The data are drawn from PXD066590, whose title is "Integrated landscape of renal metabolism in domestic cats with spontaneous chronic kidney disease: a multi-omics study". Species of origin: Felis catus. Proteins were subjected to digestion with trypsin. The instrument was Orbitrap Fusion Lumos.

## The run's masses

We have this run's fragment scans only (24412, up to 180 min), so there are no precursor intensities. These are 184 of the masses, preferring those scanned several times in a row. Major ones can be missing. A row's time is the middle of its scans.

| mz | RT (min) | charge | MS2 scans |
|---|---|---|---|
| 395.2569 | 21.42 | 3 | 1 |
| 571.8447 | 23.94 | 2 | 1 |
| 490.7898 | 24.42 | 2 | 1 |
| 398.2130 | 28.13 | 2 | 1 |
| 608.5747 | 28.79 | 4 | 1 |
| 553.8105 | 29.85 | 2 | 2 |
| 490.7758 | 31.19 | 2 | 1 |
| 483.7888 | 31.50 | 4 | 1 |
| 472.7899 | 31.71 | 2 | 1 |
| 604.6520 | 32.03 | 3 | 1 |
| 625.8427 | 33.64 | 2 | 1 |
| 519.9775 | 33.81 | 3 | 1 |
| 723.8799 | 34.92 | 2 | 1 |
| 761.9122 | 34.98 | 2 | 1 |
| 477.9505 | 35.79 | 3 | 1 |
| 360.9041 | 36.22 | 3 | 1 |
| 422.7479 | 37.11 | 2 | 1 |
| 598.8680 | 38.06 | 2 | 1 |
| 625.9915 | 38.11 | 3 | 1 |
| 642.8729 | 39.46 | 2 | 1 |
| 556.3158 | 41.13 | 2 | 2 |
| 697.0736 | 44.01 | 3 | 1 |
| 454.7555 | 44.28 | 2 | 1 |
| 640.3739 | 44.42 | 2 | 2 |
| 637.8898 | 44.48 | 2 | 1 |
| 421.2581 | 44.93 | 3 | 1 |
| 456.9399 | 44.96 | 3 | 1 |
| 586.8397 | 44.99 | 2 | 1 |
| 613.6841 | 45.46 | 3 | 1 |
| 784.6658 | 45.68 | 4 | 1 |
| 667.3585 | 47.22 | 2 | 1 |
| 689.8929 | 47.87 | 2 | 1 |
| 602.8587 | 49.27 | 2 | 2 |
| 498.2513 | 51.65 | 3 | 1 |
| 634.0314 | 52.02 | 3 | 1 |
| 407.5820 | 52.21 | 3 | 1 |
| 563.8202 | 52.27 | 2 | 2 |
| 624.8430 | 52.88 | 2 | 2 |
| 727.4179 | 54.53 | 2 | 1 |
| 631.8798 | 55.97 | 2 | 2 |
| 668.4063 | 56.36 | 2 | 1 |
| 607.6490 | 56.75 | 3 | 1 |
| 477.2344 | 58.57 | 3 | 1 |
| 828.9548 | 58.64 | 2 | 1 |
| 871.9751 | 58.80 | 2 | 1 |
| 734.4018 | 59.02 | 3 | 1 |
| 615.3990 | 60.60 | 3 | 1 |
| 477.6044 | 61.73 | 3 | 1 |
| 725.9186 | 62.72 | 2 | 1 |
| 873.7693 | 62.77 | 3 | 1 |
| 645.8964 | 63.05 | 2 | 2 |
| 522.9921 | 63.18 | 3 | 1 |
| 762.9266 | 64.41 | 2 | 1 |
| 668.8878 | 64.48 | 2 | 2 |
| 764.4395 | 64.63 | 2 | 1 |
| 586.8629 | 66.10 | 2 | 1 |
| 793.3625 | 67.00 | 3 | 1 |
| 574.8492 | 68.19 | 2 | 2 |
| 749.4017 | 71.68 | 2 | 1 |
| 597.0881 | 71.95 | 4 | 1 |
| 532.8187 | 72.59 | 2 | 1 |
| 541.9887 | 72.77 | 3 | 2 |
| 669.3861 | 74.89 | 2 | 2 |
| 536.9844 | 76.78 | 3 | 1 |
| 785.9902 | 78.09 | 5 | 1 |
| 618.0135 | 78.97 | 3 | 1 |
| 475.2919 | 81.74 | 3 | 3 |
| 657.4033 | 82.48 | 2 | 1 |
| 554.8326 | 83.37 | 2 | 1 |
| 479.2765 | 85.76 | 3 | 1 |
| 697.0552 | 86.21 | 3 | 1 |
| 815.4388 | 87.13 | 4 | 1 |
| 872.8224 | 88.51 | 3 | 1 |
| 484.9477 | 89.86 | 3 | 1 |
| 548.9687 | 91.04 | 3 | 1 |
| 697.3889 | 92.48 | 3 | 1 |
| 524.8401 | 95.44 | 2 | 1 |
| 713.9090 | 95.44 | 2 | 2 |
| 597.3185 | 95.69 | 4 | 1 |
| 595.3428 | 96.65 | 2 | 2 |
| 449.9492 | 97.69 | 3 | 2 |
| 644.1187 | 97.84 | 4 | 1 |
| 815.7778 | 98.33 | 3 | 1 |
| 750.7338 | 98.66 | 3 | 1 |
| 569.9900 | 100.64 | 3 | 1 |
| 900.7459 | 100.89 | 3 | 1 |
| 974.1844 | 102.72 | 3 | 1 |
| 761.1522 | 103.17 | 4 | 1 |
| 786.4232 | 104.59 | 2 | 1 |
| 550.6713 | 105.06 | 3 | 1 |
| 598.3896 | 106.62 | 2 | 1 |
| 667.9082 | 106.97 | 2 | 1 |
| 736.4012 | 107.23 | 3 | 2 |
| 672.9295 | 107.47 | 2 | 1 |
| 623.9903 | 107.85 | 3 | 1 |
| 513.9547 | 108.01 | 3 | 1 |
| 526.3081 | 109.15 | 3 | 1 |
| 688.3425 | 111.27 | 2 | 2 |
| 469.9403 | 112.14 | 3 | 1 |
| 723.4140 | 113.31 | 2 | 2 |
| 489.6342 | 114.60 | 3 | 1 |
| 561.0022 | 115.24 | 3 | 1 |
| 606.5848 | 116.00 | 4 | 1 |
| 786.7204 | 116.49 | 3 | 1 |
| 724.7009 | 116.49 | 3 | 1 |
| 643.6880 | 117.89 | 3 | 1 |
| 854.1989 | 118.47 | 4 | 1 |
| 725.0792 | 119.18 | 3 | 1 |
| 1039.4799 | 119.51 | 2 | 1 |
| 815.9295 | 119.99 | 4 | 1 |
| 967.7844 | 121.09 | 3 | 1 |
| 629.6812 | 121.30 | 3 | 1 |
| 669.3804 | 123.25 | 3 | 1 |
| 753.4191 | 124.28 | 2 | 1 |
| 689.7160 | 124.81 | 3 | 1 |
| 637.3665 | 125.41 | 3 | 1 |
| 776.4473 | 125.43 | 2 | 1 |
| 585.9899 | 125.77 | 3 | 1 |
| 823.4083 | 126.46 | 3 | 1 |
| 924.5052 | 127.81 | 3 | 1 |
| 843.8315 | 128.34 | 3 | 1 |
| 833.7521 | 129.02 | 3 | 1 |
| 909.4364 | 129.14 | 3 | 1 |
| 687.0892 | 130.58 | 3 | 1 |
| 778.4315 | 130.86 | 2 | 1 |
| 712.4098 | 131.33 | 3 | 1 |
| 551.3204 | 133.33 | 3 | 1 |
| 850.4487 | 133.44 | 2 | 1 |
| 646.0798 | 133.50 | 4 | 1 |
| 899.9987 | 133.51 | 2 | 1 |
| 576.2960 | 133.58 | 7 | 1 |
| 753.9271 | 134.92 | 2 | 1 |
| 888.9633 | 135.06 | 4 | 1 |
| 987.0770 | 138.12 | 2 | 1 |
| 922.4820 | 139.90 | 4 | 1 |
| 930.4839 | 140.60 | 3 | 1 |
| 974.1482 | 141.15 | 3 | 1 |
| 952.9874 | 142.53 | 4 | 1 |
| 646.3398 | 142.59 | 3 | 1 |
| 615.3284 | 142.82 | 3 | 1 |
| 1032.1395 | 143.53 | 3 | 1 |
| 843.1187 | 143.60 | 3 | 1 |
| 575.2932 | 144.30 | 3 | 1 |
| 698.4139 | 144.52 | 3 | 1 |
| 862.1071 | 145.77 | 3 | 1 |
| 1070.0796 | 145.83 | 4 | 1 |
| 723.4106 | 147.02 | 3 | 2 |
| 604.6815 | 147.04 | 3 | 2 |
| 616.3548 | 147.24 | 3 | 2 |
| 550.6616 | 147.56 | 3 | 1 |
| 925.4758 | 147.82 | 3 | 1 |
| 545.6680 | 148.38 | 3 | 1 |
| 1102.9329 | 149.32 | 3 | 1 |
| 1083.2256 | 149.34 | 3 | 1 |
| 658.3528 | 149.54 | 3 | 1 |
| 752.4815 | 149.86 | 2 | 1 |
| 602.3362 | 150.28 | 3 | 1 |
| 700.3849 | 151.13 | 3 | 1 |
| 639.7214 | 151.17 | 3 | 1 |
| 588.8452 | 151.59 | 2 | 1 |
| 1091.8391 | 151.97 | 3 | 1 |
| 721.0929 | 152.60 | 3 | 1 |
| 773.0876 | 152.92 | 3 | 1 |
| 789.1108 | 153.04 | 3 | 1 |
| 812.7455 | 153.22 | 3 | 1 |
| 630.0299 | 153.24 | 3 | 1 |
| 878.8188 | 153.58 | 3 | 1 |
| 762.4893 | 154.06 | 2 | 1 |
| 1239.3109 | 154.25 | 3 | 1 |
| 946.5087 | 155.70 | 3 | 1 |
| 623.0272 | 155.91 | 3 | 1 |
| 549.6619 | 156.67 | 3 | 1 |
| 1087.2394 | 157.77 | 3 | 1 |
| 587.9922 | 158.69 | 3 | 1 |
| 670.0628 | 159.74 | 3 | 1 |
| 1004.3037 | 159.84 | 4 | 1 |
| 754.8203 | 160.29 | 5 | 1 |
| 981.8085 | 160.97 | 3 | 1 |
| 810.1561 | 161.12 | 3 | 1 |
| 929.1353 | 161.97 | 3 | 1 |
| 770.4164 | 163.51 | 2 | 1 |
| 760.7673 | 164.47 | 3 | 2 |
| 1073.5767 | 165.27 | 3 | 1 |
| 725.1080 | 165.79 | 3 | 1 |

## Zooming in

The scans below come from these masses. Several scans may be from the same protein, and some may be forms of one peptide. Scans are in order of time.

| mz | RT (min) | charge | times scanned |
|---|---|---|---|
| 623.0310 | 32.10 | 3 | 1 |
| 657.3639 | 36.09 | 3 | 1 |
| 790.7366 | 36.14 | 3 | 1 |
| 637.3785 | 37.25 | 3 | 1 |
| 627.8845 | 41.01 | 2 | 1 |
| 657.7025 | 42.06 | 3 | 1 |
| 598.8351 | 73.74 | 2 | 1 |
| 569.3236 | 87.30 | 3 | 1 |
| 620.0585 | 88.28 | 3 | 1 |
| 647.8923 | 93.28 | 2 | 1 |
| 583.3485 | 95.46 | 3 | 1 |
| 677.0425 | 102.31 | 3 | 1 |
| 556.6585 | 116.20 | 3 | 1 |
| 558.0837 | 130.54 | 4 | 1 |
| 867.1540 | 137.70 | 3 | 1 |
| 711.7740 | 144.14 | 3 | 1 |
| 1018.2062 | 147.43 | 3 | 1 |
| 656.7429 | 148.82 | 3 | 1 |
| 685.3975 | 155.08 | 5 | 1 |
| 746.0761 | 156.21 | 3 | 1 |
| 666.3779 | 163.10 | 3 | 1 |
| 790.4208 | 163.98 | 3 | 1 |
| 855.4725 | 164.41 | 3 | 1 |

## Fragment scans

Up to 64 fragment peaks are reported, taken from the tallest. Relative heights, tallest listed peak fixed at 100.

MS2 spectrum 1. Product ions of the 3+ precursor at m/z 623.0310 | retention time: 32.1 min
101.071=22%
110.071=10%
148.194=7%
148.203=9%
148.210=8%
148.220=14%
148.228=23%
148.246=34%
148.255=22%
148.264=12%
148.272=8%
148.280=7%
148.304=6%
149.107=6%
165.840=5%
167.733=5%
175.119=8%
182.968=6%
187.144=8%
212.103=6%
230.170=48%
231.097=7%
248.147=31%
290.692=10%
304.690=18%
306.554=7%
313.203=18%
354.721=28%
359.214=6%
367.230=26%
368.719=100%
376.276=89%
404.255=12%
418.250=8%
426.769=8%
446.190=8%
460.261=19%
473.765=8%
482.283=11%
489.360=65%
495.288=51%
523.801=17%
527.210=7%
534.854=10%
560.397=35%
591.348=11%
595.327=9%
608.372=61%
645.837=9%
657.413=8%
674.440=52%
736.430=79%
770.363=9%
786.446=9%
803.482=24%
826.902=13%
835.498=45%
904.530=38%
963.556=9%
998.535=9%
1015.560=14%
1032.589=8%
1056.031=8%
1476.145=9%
Fragment ions:
101.071  immonium Q
110.071  immonium H
230.170  cleaved tag
231.097  internal TE
248.147  b2++
304.690  b3++
367.230  b1
368.719  b4++
376.276  y1
418.250  b5++
473.765  b6-NH3++
482.283  b6++
489.360  y2
495.288  b2
523.801  b7-H2O++
560.397  y3
591.348  b3-NH3
608.372  b3
645.837  b9-NH3++
657.413  y4-NH3
674.440  y4
736.430  b4
803.482  y5
835.498  b5
904.530  y6
963.556  b6
1015.560  y7-NH3
1032.589  y7
Peptide call: [TMT6plex]-HQLQVQTENALK[TMT6plex] (prob. 99%)
Protein: Early endosome antigen 1 (EEA1, A0ABI7XHW7)

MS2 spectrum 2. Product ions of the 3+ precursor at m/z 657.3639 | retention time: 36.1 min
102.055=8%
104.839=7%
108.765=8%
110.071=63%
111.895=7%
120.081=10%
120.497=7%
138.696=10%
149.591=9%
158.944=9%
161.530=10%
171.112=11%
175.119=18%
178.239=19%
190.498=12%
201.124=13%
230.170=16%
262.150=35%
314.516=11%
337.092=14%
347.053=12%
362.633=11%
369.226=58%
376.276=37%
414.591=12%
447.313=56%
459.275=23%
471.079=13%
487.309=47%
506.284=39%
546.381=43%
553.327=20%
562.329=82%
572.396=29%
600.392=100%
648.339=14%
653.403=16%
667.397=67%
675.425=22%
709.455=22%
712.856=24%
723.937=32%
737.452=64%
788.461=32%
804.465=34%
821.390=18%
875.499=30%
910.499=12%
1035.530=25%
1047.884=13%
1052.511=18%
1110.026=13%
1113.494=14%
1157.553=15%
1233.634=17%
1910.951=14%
Fragment ions:
102.055  immonium E
110.071  immonium H
171.112  internal GI
230.170  cleaved tag
369.226  b5++
376.276  y1
447.313  y2
459.275  b7-H2O++
487.309  b3
546.381  y3
572.396  a4
600.392  b4
648.339  b10++
675.425  y4
709.455  a5
712.856  b11++
737.452  b5
804.465  y5
875.499  y6
1035.530  y7
1233.634  y9
Peptide call: [TMT6plex]-TVGIHPTC[Carbamidomethyl]AEEVAK[TMT6plex] (prob. 99%)
Protein: thioredoxin-disulfide reductase (NADPH) (TXNRD2, A0ABI7ZHH9)

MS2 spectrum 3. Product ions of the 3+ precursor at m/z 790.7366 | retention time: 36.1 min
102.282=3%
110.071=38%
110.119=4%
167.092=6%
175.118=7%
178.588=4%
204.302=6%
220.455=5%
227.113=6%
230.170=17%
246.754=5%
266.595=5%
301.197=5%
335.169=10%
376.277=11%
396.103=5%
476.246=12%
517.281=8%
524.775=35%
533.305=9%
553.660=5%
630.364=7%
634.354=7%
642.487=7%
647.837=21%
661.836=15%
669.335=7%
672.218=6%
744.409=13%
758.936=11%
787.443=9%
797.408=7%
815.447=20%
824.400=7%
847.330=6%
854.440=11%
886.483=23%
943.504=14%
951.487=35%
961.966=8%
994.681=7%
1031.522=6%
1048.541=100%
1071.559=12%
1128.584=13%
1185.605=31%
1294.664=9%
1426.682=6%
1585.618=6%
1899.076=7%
Fragment ions:
110.071  immonium H
175.118  y1
230.170  cleaved tag
476.246  y9++
517.281  b3
524.775  y10++
533.305  y5
630.364  b4
634.354  y6
661.836  b13++
744.409  b6
797.408  y7
815.447  b7
854.440  y8
886.483  b8
943.504  b9
951.487  y9
1031.522  y10-NH3
1048.541  y10
1071.559  b10
1128.584  b11
1185.605  b12
Peptide call: [TMT6plex]-GTELGGAAGQGGHPPGYTSLASR (prob. 99%)
Protein: Elastin microfibril interfacer 1 (EMILIN1, A0ABI7XES5)

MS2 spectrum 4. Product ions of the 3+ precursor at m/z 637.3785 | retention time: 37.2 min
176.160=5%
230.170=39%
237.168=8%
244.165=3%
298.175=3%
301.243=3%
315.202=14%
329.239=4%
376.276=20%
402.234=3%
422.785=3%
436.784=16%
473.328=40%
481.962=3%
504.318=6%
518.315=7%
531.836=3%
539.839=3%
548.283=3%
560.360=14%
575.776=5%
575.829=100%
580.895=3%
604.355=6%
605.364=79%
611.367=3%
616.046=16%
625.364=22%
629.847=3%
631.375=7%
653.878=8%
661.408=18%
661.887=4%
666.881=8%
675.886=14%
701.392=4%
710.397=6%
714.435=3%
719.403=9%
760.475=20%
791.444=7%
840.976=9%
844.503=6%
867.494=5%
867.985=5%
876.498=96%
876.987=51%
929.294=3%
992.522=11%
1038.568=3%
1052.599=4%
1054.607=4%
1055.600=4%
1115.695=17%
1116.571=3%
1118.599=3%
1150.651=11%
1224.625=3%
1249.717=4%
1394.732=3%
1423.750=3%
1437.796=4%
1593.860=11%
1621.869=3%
Fragment ions:
230.170  cleaved tag
237.168  y2++
301.243  a1
329.239  b1
376.276  y1
436.784  b4++
473.328  y2
518.315  b5++
560.360  y3
575.829  b6++
625.364  b7++
631.375  precursor-H2O+++
661.408  y4
666.881  b8-H2O++
675.886  b8++
710.397  b9-H2O++
719.403  b9++
760.475  y5
791.444  y10++
1038.568  y7
1150.651  b6
1224.625  y9
1249.717  b7
1437.796  b9
Peptide call: [TMT6plex]-VK[TMT6plex]GEYDVTSPK[TMT6plex] (prob. 99%)
Protein: PDZ domain-containing protein (AHNAK, A0ABI8ARC1)

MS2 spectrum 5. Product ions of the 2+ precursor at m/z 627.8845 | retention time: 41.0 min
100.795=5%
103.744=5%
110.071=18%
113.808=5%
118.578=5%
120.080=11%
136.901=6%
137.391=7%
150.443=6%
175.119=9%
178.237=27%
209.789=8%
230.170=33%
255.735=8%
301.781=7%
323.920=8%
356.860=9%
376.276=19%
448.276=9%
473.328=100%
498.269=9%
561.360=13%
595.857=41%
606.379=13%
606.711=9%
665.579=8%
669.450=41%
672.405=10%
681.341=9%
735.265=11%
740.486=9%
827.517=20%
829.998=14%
Fragment ions: none made
Peptide call: unassigned

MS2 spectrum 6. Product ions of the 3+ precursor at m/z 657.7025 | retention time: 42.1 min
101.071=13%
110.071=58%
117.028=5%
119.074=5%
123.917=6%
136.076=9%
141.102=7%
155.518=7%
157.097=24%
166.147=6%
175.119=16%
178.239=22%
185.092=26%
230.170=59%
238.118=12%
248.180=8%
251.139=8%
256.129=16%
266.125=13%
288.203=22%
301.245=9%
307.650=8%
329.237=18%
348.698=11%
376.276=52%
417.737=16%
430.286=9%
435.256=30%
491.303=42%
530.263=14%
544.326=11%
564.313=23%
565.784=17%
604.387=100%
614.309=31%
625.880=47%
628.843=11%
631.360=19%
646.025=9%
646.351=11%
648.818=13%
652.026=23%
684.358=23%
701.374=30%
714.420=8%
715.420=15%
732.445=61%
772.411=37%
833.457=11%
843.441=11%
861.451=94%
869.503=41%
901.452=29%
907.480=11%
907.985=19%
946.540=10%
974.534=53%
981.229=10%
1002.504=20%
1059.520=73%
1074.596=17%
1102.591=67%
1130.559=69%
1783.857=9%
Fragment ions:
101.071  immonium Q
110.071  immonium H
230.170  cleaved tag
266.125  internal QH
301.245  a1
329.237  b1
376.276  y1
430.286  b2
435.256  y5++
491.303  y2
544.326  b3
604.387  y3
631.360  b4
652.026  precursor-NH3+++
684.358  b10++
715.420  y4-NH3
732.445  y4
833.457  a6
843.441  b6-H2O
861.451  b6
869.503  y5
946.540  a7
974.534  b7
1074.596  a8
1102.591  b8
Peptide call: [TMT6plex]-VTNSTELQHQLDK[TMT6plex] (prob. 99%)
Protein: Early endosome antigen 1 (EEA1, A0ABI7XHW7)

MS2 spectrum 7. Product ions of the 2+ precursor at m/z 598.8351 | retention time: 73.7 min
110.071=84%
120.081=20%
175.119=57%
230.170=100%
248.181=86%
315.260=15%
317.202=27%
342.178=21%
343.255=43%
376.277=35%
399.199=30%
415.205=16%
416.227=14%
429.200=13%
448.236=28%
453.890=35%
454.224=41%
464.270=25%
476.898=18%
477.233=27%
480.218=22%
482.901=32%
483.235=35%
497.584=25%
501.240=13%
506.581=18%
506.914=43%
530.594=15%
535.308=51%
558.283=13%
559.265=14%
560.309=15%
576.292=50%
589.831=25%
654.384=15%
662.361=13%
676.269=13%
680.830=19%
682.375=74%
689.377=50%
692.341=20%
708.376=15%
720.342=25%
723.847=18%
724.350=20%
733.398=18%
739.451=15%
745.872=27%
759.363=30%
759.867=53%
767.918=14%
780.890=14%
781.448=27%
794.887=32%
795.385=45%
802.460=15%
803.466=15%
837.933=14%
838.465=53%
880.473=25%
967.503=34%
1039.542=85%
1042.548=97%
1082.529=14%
Fragment ions:
120.081  immonium F
175.119  y1
230.170  cleaved tag
317.202  b1
342.178  y3-NH3
399.199  y4-NH3
416.227  y4
464.270  b2
535.308  b3
589.831  precursor-H2O++
654.384  a4
662.361  y6
682.375  b4
733.398  y7
781.448  b5
838.465  b6
880.473  y8
Peptide call: [TMT6plex]-SFAFVGPSR (prob. 99%)
Protein: NADH dehydrogenase [ubiquinone] 1 alpha subcomplex subunit 9, mitochondrial (NDUFA9, A0ABI7ZGA4)

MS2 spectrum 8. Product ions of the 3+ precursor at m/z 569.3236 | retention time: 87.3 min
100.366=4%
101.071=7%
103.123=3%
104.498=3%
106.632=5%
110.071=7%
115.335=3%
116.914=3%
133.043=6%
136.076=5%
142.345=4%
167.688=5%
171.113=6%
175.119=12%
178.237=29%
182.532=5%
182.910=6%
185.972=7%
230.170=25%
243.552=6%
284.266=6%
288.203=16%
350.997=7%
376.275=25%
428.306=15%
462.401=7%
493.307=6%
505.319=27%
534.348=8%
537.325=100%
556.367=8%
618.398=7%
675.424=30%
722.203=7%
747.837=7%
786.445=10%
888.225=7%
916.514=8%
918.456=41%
Fragment ions:
101.071  immonium Q
133.043  immonium C(cam)
230.170  cleaved tag
376.275  y1
428.306  b2
505.319  y2
556.367  b3
618.398  y3
675.424  y4
918.456  b6
Peptide call: [TMT6plex]-VVQC[Carbamidomethyl]SDLGLEK[TMT6plex] (prob. 99%)
Protein: Decorin (DCN, A0ABI7XAI6)

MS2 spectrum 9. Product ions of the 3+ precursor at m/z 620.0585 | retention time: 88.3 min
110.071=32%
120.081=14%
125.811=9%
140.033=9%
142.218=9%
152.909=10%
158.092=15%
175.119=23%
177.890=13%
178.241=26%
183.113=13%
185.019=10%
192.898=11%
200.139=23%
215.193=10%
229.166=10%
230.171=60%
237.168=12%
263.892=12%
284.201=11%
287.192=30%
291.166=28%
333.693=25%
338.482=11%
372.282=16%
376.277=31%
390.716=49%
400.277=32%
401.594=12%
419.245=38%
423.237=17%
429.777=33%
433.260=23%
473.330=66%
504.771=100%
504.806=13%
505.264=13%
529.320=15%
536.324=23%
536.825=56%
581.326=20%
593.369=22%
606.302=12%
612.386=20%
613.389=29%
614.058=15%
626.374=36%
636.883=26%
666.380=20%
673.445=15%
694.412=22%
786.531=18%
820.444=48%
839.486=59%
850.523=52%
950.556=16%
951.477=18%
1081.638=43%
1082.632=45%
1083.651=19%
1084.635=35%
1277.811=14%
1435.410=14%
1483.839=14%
Fragment ions:
230.171  cleaved tag
237.168  y2++
376.277  y1
429.777  b4++
473.330  y2
536.825  b6++
593.369  b7++
614.058  precursor-H2O+++
636.883  b8++
673.445  y4
786.531  y5
Peptide call: [TMT6plex]-VK[TMT6plex]GDVDLSLPK[TMT6plex] (prob. 98%)
Protein: PDZ domain-containing protein (AHNAK, A0ABI8ARC1)

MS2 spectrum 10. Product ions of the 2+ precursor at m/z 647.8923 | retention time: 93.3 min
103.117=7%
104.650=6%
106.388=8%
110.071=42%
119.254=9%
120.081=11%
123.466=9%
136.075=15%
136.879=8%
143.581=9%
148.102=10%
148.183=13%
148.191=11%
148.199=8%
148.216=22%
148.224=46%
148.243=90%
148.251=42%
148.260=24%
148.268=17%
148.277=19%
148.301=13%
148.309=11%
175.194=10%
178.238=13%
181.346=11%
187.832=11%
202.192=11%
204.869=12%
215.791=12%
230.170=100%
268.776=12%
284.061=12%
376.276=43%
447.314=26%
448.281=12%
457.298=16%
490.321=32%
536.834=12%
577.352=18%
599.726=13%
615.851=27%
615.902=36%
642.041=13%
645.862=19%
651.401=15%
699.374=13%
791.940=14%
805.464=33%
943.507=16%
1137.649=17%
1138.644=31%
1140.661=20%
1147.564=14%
Fragment ions:
120.081  immonium F
230.170  cleaved tag
376.276  y1
490.321  b2
577.352  b3
805.464  b5
Peptide call: [TMT6plex]-FISIDNK[TMT6plex] (prob. 55%); or something else (prob. 45%)
Protein: Renalase, FAD dependent amine oxidase (RNLS, A0ABI7WAI1), if the peptide is right

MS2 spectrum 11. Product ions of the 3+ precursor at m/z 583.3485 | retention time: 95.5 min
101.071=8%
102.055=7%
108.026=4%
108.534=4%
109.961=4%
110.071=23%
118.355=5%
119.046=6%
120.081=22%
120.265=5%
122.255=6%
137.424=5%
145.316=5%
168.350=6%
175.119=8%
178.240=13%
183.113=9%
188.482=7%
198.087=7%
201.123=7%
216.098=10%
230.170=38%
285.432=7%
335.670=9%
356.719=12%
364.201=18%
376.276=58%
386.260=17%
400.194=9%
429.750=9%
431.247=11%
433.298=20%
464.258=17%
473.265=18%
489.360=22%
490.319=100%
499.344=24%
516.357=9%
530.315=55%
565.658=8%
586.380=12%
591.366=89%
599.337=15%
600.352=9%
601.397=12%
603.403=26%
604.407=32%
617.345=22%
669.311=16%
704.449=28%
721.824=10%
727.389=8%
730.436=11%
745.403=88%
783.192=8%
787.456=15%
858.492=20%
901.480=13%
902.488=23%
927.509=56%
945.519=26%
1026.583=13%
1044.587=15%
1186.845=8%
Fragment ions:
101.071  immonium Q
183.113  internal IS-H2O
198.087  internal SQ-H2O
201.123  internal IS
216.098  internal SQ
230.170  cleaved tag
376.276  y1
431.247  b2
433.298  y2
490.319  y3
530.315  b3
591.366  y4
599.337  b4-H2O
617.345  b4
704.449  y5
727.389  b5-H2O
745.403  b5
858.492  b6
927.509  b7-H2O
945.519  b7
1026.583  b8-H2O
1044.587  b8
Peptide call: [TMT6plex]-NSVSQISVLTGGK[TMT6plex] (prob. 99%)
Protein: Actin-related protein 2/3 complex subunit (ARPC1B, A0ABI7WC40)

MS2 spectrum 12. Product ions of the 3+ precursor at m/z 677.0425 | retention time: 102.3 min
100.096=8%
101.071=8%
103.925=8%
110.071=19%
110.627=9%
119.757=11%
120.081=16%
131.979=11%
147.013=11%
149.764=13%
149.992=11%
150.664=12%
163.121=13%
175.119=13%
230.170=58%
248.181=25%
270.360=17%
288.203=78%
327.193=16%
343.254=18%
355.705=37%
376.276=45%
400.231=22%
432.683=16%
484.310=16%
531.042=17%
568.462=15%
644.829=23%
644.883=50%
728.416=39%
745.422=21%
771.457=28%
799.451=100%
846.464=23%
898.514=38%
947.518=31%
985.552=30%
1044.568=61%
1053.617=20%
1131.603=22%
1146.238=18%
Fragment ions:
175.119  y1
230.170  cleaved tag
288.203  y2
343.254  b1
728.416  b6
745.422  y7
771.457  a7
799.451  b7
846.464  y8
898.514  b8
947.518  y9
985.552  b9
1044.568  y10
1131.603  y11
Peptide call: [TMT6plex]-LPSGSGAVSPTTGSVVDIR (prob. 99%)
Protein: PDZ domain-containing protein (AHNAK, A0ABI8ARC1)

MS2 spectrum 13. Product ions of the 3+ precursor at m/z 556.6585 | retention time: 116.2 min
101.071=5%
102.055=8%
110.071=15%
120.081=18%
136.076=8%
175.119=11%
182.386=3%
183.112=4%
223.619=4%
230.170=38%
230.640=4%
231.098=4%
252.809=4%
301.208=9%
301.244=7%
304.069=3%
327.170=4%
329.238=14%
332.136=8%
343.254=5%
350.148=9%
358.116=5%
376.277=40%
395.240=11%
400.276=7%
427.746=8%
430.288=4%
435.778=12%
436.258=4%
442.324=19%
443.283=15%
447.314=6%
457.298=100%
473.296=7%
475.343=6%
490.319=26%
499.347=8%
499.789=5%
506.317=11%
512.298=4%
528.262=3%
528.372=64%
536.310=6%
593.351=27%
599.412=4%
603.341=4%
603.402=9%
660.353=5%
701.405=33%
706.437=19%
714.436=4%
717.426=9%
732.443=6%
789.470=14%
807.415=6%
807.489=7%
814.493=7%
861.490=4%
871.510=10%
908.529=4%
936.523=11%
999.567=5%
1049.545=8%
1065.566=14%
Fragment ions:
102.055  immonium E
136.076  immonium Y
230.170  cleaved tag
301.244  a1
329.238  b1
376.277  y1
430.288  b2
473.296  y2-NH3
490.319  y2
593.351  b3
603.402  y3
706.437  b4
714.436  y4-H2O
732.443  y4
789.470  b5-H2O
807.489  b5
861.490  y5
908.529  a6
936.523  b6
1065.566  b7
Peptide call: [TMT6plex]-VTYLTEELNK[TMT6plex] (prob. 99%)
Protein: Early endosome antigen 1 (EEA1, A0ABI7XHW7)

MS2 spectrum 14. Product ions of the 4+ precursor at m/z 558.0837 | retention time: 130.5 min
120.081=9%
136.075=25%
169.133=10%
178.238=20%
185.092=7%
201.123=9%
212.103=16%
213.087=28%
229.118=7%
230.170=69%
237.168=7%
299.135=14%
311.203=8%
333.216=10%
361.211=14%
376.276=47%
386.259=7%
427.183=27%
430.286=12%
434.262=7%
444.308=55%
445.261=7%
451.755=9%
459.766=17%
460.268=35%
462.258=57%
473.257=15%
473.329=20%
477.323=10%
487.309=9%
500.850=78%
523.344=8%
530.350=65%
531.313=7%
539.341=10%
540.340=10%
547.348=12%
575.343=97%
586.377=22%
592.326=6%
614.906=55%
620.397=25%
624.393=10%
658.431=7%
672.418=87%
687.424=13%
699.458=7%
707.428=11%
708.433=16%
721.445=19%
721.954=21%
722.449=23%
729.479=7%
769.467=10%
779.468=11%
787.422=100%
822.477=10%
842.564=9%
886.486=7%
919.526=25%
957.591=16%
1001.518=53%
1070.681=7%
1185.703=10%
Fragment ions:
185.092  internal PD-CO
201.123  internal DL-CO
213.087  internal PD
229.118  internal DL
230.170  cleaved tag
237.168  y2++
333.216  a1
361.211  b1
376.276  y1
427.183  internal PDVD
434.262  a2
444.308  y4++
462.258  b2
473.329  y2
500.850  y5++
530.350  y3
547.348  a3
575.343  b3
586.377  internal DLK[TMT6plex]
614.906  y7++
672.418  y8++
699.458  internal LDLK[TMT6plex]
721.954  y9++
779.468  y10++
787.422  b5
886.486  b6
1001.518  b7
Peptide call: [TMT6plex]-MTLPDVDLDLK[TMT6plex]GPK[TMT6plex] (prob. 99%)
Protein: PDZ domain-containing protein (AHNAK, A0ABI8ARC1)

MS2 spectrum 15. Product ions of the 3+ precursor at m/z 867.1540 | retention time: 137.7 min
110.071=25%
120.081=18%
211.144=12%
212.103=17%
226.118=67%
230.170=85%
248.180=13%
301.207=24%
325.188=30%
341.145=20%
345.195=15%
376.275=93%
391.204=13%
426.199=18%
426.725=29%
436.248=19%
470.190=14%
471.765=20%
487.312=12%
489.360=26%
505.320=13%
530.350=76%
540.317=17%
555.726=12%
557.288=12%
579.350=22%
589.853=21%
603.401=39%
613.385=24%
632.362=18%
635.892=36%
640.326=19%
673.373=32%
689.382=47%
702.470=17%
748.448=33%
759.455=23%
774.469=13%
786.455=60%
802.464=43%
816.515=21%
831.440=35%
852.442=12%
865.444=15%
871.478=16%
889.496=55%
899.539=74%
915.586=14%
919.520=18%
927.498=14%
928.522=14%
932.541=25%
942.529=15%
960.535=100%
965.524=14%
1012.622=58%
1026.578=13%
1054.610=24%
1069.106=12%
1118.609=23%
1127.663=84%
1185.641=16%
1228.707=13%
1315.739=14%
Fragment ions:
120.081  immonium F
230.170  cleaved tag
301.207  b1
325.188  internal PQV
376.275  y1
426.199  internal PDVN
489.360  y2
603.401  y3
632.362  b4
689.382  b5
702.470  y4
774.469  a6
802.464  b6
816.515  y5
871.478  b7-H2O
889.496  b7
915.586  y6
932.541  a8
942.529  b8-H2O
960.535  b8
1127.663  y8
1185.641  b10
1228.707  y9
1315.739  y10
Peptide call: [TMT6plex]-APSFGISAPQVSTPDVNVNLK[TMT6plex] (prob. 99%)
Protein: PDZ domain-containing protein (AHNAK, A0ABI8ARC1)

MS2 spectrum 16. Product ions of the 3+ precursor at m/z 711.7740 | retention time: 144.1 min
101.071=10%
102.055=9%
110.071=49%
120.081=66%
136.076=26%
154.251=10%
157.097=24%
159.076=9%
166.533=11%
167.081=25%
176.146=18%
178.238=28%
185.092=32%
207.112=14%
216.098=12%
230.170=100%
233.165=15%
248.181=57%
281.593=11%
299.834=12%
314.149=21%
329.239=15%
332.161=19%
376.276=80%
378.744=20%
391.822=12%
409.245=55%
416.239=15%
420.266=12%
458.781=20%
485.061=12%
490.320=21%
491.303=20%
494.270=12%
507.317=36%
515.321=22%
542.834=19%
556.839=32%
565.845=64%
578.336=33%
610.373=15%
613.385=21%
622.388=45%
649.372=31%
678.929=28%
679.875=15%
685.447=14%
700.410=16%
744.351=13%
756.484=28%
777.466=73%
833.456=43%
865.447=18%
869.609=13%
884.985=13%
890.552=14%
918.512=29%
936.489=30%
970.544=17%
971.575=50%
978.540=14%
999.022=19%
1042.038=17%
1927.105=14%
Fragment ions:
230.170  cleaved tag
376.276  y1
409.245  b3++
458.781  b4++
490.320  y2
515.321  b5++
556.839  b6-H2O++
565.845  b6++
613.385  b7-H2O++
622.388  b7++
678.929  b8++
777.466  y5
890.552  y6
Peptide call: [TMT6plex]-K[TMT6plex]DDVLTLLSSINK[TMT6plex] (prob. 99%)
Protein: Spectrin alpha, erythrocytic 1 (SPTA1, A0ABI7X200)

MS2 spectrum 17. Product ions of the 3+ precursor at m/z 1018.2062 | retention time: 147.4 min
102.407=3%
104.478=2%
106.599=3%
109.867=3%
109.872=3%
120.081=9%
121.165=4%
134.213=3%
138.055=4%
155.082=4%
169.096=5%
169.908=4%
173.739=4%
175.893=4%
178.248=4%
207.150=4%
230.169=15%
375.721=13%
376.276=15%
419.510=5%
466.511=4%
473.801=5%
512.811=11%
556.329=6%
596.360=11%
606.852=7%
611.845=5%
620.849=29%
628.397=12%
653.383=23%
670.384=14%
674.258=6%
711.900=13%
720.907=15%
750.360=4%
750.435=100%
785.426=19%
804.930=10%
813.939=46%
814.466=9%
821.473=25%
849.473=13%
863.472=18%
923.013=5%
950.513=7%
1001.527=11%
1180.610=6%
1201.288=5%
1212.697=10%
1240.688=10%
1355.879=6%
Fragment ions:
120.081  immonium F
155.082  internal PG
169.096  internal AP
230.169  cleaved tag
375.721  y5++
376.276  y1
512.811  b6++
556.329  b7++
596.360  y3
611.845  b8-H2O++
620.849  b8++
628.397  b3
653.383  y4
670.384  b9++
711.900  b10-H2O++
720.907  b10++
750.435  y5
785.426  b11++
804.930  b12-H2O++
813.939  b12++
821.473  y6
863.472  b13++
950.513  y7
1001.527  b15++
1180.610  y9
1212.697  a8
1240.688  b8
Peptide call: [TMT6plex]-RLEWPLSEVTEGVFETEAPGGYK[TMT6plex] (prob. 99%)
Protein: VOC domain-containing protein (CALB2, A0ABI8ANG1)

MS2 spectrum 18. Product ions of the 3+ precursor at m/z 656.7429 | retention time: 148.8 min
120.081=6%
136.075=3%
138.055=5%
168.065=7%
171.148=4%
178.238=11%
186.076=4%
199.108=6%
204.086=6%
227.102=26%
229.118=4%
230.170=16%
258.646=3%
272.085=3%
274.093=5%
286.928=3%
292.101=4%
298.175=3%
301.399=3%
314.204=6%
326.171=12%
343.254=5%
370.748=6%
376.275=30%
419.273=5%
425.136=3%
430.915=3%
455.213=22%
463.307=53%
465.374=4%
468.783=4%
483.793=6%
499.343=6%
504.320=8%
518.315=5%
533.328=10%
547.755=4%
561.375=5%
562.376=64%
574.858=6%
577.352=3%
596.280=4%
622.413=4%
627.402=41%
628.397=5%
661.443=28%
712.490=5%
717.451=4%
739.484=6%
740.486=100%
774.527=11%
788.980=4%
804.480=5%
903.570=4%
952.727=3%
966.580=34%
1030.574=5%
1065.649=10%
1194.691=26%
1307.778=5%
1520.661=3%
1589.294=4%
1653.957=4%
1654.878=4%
Fragment ions:
199.108  internal PE-CO
227.102  internal PE
229.118  internal EV
230.170  cleaved tag
326.171  internal PEV
376.275  y1
455.213  internal PEVE
463.307  y2
499.343  b3
562.376  y3
627.402  b4
661.443  y4
712.490  a5
740.486  b5
774.527  y5
903.570  y6
966.580  b7
1065.649  b8
1194.691  b9
1307.778  b10
Peptide call: [TMT6plex]-VGIQLPEVELVVSK[TMT6plex] (prob. 99%)
Protein: PDZ domain-containing protein (AHNAK, A0ABI8ARC1)

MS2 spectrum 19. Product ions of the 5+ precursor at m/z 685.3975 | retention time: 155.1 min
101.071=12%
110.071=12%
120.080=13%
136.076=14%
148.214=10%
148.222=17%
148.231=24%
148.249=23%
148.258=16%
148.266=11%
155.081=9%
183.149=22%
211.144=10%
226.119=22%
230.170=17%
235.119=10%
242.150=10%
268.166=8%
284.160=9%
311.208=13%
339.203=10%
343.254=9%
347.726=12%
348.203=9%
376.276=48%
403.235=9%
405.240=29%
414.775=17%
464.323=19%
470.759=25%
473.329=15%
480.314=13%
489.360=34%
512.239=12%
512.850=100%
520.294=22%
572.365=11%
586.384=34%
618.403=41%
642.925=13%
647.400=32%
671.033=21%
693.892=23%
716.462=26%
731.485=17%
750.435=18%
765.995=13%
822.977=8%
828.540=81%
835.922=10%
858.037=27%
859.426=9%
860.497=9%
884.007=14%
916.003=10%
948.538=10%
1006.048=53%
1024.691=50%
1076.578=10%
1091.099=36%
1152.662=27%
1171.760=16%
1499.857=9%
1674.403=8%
Fragment ions:
101.071  immonium Q
110.071  immonium H
155.081  internal PG
183.149  internal LP-CO
211.144  internal LP
230.170  cleaved tag
235.119  internal PH
242.150  internal IQ
268.166  internal LPG
343.254  b1
347.726  b4++
348.203  internal LPH
376.276  y1
405.240  b5++
414.775  y5++
470.759  b6++
480.314  b2
489.360  y2
512.239  internal PGLED
520.294  b7++
618.403  y3
671.033  b16+++
693.892  b10++
731.485  y4
750.435  b11++
828.540  y5
884.007  b14++
948.538  b15++
1006.048  b16++
1091.099  b18++
1152.662  b8
1499.857  b11
Peptide call: [TMT6plex]-LHITDMVLPHLPGLEDLGIQATPLELK[TMT6plex] isolated at M+1 (prob. 99%)
Protein: NADH dehydrogenase [ubiquinone] 1 alpha subcomplex subunit 9, mitochondrial (NDUFA9, A0ABI7ZGA4)

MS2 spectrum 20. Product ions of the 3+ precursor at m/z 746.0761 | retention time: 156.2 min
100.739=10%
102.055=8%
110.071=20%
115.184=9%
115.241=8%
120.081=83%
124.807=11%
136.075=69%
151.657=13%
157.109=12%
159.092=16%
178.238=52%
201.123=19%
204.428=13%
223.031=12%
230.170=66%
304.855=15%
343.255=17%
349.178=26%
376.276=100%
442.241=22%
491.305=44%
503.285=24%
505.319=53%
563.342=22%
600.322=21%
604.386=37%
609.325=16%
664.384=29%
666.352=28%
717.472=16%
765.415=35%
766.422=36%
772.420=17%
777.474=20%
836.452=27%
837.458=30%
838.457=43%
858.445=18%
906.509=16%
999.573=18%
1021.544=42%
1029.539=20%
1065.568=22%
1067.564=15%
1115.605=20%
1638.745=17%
Fragment ions:
102.055  immonium E
120.081  immonium F
136.075  immonium Y
230.170  cleaved tag
376.276  y1
491.305  y2
563.342  b3
604.386  y3
664.384  b4
717.472  y4
777.474  b5
837.458  y12++
906.509  b6
1021.544  b7
Peptide call: [TMT6plex]-GYITLEDYTSFLIDK[TMT6plex] (prob. 99%)
Protein: Spectrin alpha, erythrocytic 1 (SPTA1, A0ABI7X200)

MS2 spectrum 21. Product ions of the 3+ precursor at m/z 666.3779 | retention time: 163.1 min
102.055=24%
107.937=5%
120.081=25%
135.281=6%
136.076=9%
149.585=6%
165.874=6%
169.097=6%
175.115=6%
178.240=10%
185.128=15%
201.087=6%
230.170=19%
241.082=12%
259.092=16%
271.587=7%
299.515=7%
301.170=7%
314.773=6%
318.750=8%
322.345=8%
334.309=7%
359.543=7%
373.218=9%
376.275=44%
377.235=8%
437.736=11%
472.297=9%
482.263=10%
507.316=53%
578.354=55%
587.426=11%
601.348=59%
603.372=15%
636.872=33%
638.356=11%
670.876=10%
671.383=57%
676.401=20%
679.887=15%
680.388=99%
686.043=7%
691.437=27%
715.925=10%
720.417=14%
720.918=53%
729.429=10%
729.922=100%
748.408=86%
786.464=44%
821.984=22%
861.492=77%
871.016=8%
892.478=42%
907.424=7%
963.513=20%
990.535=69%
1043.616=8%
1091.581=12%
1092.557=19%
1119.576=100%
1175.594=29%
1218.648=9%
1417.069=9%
Fragment ions:
102.055  immonium E
120.081  immonium F
230.170  cleaved tag
376.275  y1
377.235  b1
507.316  y2
578.354  y3
676.401  b3
691.437  y4
892.478  b5
963.513  b6
1092.557  b7
1175.594  b8-H2O
Peptide call: [TMT6plex]-FWLSEAETLLAMK[TMT6plex] (prob. 99%)
Protein: Spectrin alpha, erythrocytic 1 (SPTA1, A0ABI7X200)

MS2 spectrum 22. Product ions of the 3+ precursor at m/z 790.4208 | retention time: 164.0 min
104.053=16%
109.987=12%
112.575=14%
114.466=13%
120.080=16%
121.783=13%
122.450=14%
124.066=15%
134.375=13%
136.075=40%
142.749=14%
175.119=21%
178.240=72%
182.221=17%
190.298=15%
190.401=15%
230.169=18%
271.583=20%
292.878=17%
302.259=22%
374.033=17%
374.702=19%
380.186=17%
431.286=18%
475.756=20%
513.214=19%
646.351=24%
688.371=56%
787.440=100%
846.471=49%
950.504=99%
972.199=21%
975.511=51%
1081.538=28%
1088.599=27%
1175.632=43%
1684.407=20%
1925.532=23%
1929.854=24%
Fragment ions:
104.053  immonium M
136.075  immonium Y
175.119  y1
230.169  cleaved tag
646.351  y6
688.371  b4
787.440  b5
846.471  y8
950.504  b6
975.511  y9
1081.538  b7
1088.599  y10
1175.632  y11
Peptide call: [TMT6plex]-TVEEVYMLSIESLAEVTAR (prob. 99%)
Protein: Family with sequence similarity 114 member A1 (FAM114A1, A0ABI7ZDH7)

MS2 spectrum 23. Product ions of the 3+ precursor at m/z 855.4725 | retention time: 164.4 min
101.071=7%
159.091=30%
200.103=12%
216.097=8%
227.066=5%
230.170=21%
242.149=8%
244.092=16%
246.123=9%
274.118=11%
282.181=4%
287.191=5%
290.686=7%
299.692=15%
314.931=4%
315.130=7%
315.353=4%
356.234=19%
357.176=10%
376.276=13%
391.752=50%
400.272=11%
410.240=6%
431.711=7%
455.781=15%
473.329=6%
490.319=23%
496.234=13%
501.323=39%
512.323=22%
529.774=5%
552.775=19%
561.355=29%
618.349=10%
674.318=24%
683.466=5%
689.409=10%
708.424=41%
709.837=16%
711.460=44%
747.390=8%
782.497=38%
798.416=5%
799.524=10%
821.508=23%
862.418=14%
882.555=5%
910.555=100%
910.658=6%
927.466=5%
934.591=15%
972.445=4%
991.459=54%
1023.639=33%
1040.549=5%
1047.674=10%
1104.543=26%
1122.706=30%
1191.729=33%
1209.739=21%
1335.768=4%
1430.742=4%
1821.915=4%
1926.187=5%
Fragment ions:
101.071  immonium Q
230.170  cleaved tag
315.130  internal QDA
357.176  internal LQD
376.276  y1
490.319  y2
561.355  y3
618.349  b3
708.424  y4
747.390  b4
798.416  b5-CH4SO
821.508  y5
862.418  b5
927.466  b6-CH4SO
934.591  y6
991.459  b6
1040.549  b7-CH4SO
1047.674  y7
1104.543  b7
Peptide call: [TMT6plex]-M[Oxidation]LQEDELQDAVLLLFANK[TMT6plex] (prob. 99%)
Protein: ADP-ribosylation factor (A0ABI7ZT40)

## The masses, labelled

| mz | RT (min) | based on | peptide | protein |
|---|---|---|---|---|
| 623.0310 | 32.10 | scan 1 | [TMT6plex]-HQLQVQTENALK[TMT6plex] | EEA1 |
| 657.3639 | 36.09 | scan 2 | [TMT6plex]-TVGIHPTC[Carbamidomethyl]AEEVAK[TMT6plex] | TXNRD2 |
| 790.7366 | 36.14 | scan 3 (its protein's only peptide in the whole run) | [TMT6plex]-GTELGGAAGQGGHPPGYTSLASR | EMILIN1 (rests on one peptide) |
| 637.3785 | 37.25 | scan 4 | [TMT6plex]-VK[TMT6plex]GEYDVTSPK[TMT6plex] | AHNAK |
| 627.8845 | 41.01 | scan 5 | unassigned | - |
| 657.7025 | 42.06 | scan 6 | [TMT6plex]-VTNSTELQHQLDK[TMT6plex] | EEA1 |
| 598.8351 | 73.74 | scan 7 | [TMT6plex]-SFAFVGPSR | NDUFA9 |
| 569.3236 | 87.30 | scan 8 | [TMT6plex]-VVQC[Carbamidomethyl]SDLGLEK[TMT6plex] | DCN |
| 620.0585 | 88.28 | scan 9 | [TMT6plex]-VK[TMT6plex]GDVDLSLPK[TMT6plex] | AHNAK |
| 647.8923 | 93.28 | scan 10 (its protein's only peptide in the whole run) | [TMT6plex]-FISIDNK[TMT6plex] (uncertain) | RNLS, if the peptide is right (rests on one peptide) |
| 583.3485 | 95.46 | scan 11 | [TMT6plex]-NSVSQISVLTGGK[TMT6plex] | ARPC1B |
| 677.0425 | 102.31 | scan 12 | [TMT6plex]-LPSGSGAVSPTTGSVVDIR | AHNAK |
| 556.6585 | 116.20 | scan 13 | [TMT6plex]-VTYLTEELNK[TMT6plex] | EEA1 |
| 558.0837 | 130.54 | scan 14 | [TMT6plex]-MTLPDVDLDLK[TMT6plex]GPK[TMT6plex] | AHNAK |
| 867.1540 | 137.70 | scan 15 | [TMT6plex]-APSFGISAPQVSTPDVNVNLK[TMT6plex] | AHNAK |
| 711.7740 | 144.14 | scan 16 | [TMT6plex]-K[TMT6plex]DDVLTLLSSINK[TMT6plex] | SPTA1 |
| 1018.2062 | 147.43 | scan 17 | [TMT6plex]-RLEWPLSEVTEGVFETEAPGGYK[TMT6plex] | CALB2 |
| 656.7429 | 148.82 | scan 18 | [TMT6plex]-VGIQLPEVELVVSK[TMT6plex] | AHNAK |
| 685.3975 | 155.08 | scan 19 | [TMT6plex]-LHITDMVLPHLPGLEDLGIQATPLELK[TMT6plex] isolated at M+1 | NDUFA9 |
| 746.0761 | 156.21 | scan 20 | [TMT6plex]-GYITLEDYTSFLIDK[TMT6plex] | SPTA1 |
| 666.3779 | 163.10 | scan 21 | [TMT6plex]-FWLSEAETLLAMK[TMT6plex] | SPTA1 |
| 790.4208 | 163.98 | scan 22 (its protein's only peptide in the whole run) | [TMT6plex]-TVEEVYMLSIESLAEVTAR | FAM114A1 (rests on one peptide) |
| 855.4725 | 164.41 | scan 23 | [TMT6plex]-M[Oxidation]LQEDELQDAVLLLFANK[TMT6plex] | ADP-ribosylation factor (A0ABI7ZT40) |

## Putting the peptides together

- Scans 1, 6 and 13: 3 peptides of Early endosome antigen 1 (EEA1, A0ABI7XHW7). These scans cover residues 192-201, 472-484 and 906-917 of its 1418 residues.
- Scans 4, 9, 12, 14, 15 and 18: 6 peptides of PDZ domain-containing protein (AHNAK, A0ABI8ARC1). These scans cover residues 209-227, 709-719, 1065-1078, 4460-4470, 5043-5063 and 5736-5749 of its 5751 residues.
- Scans 7 and 19: 2 peptides of NADH dehydrogenase [ubiquinone] 1 alpha subcomplex subunit 9, mitochondrial (NDUFA9, A0ABI7ZGA4). These scans cover residues 268-276 and 328-354 of its 383 residues.
- Scans 16, 20 and 21: 3 peptides of Spectrin alpha, erythrocytic 1 (SPTA1, A0ABI7X200). These scans cover residues 1019-1031, 1640-1652 and 2349-2363 of its 2436 residues.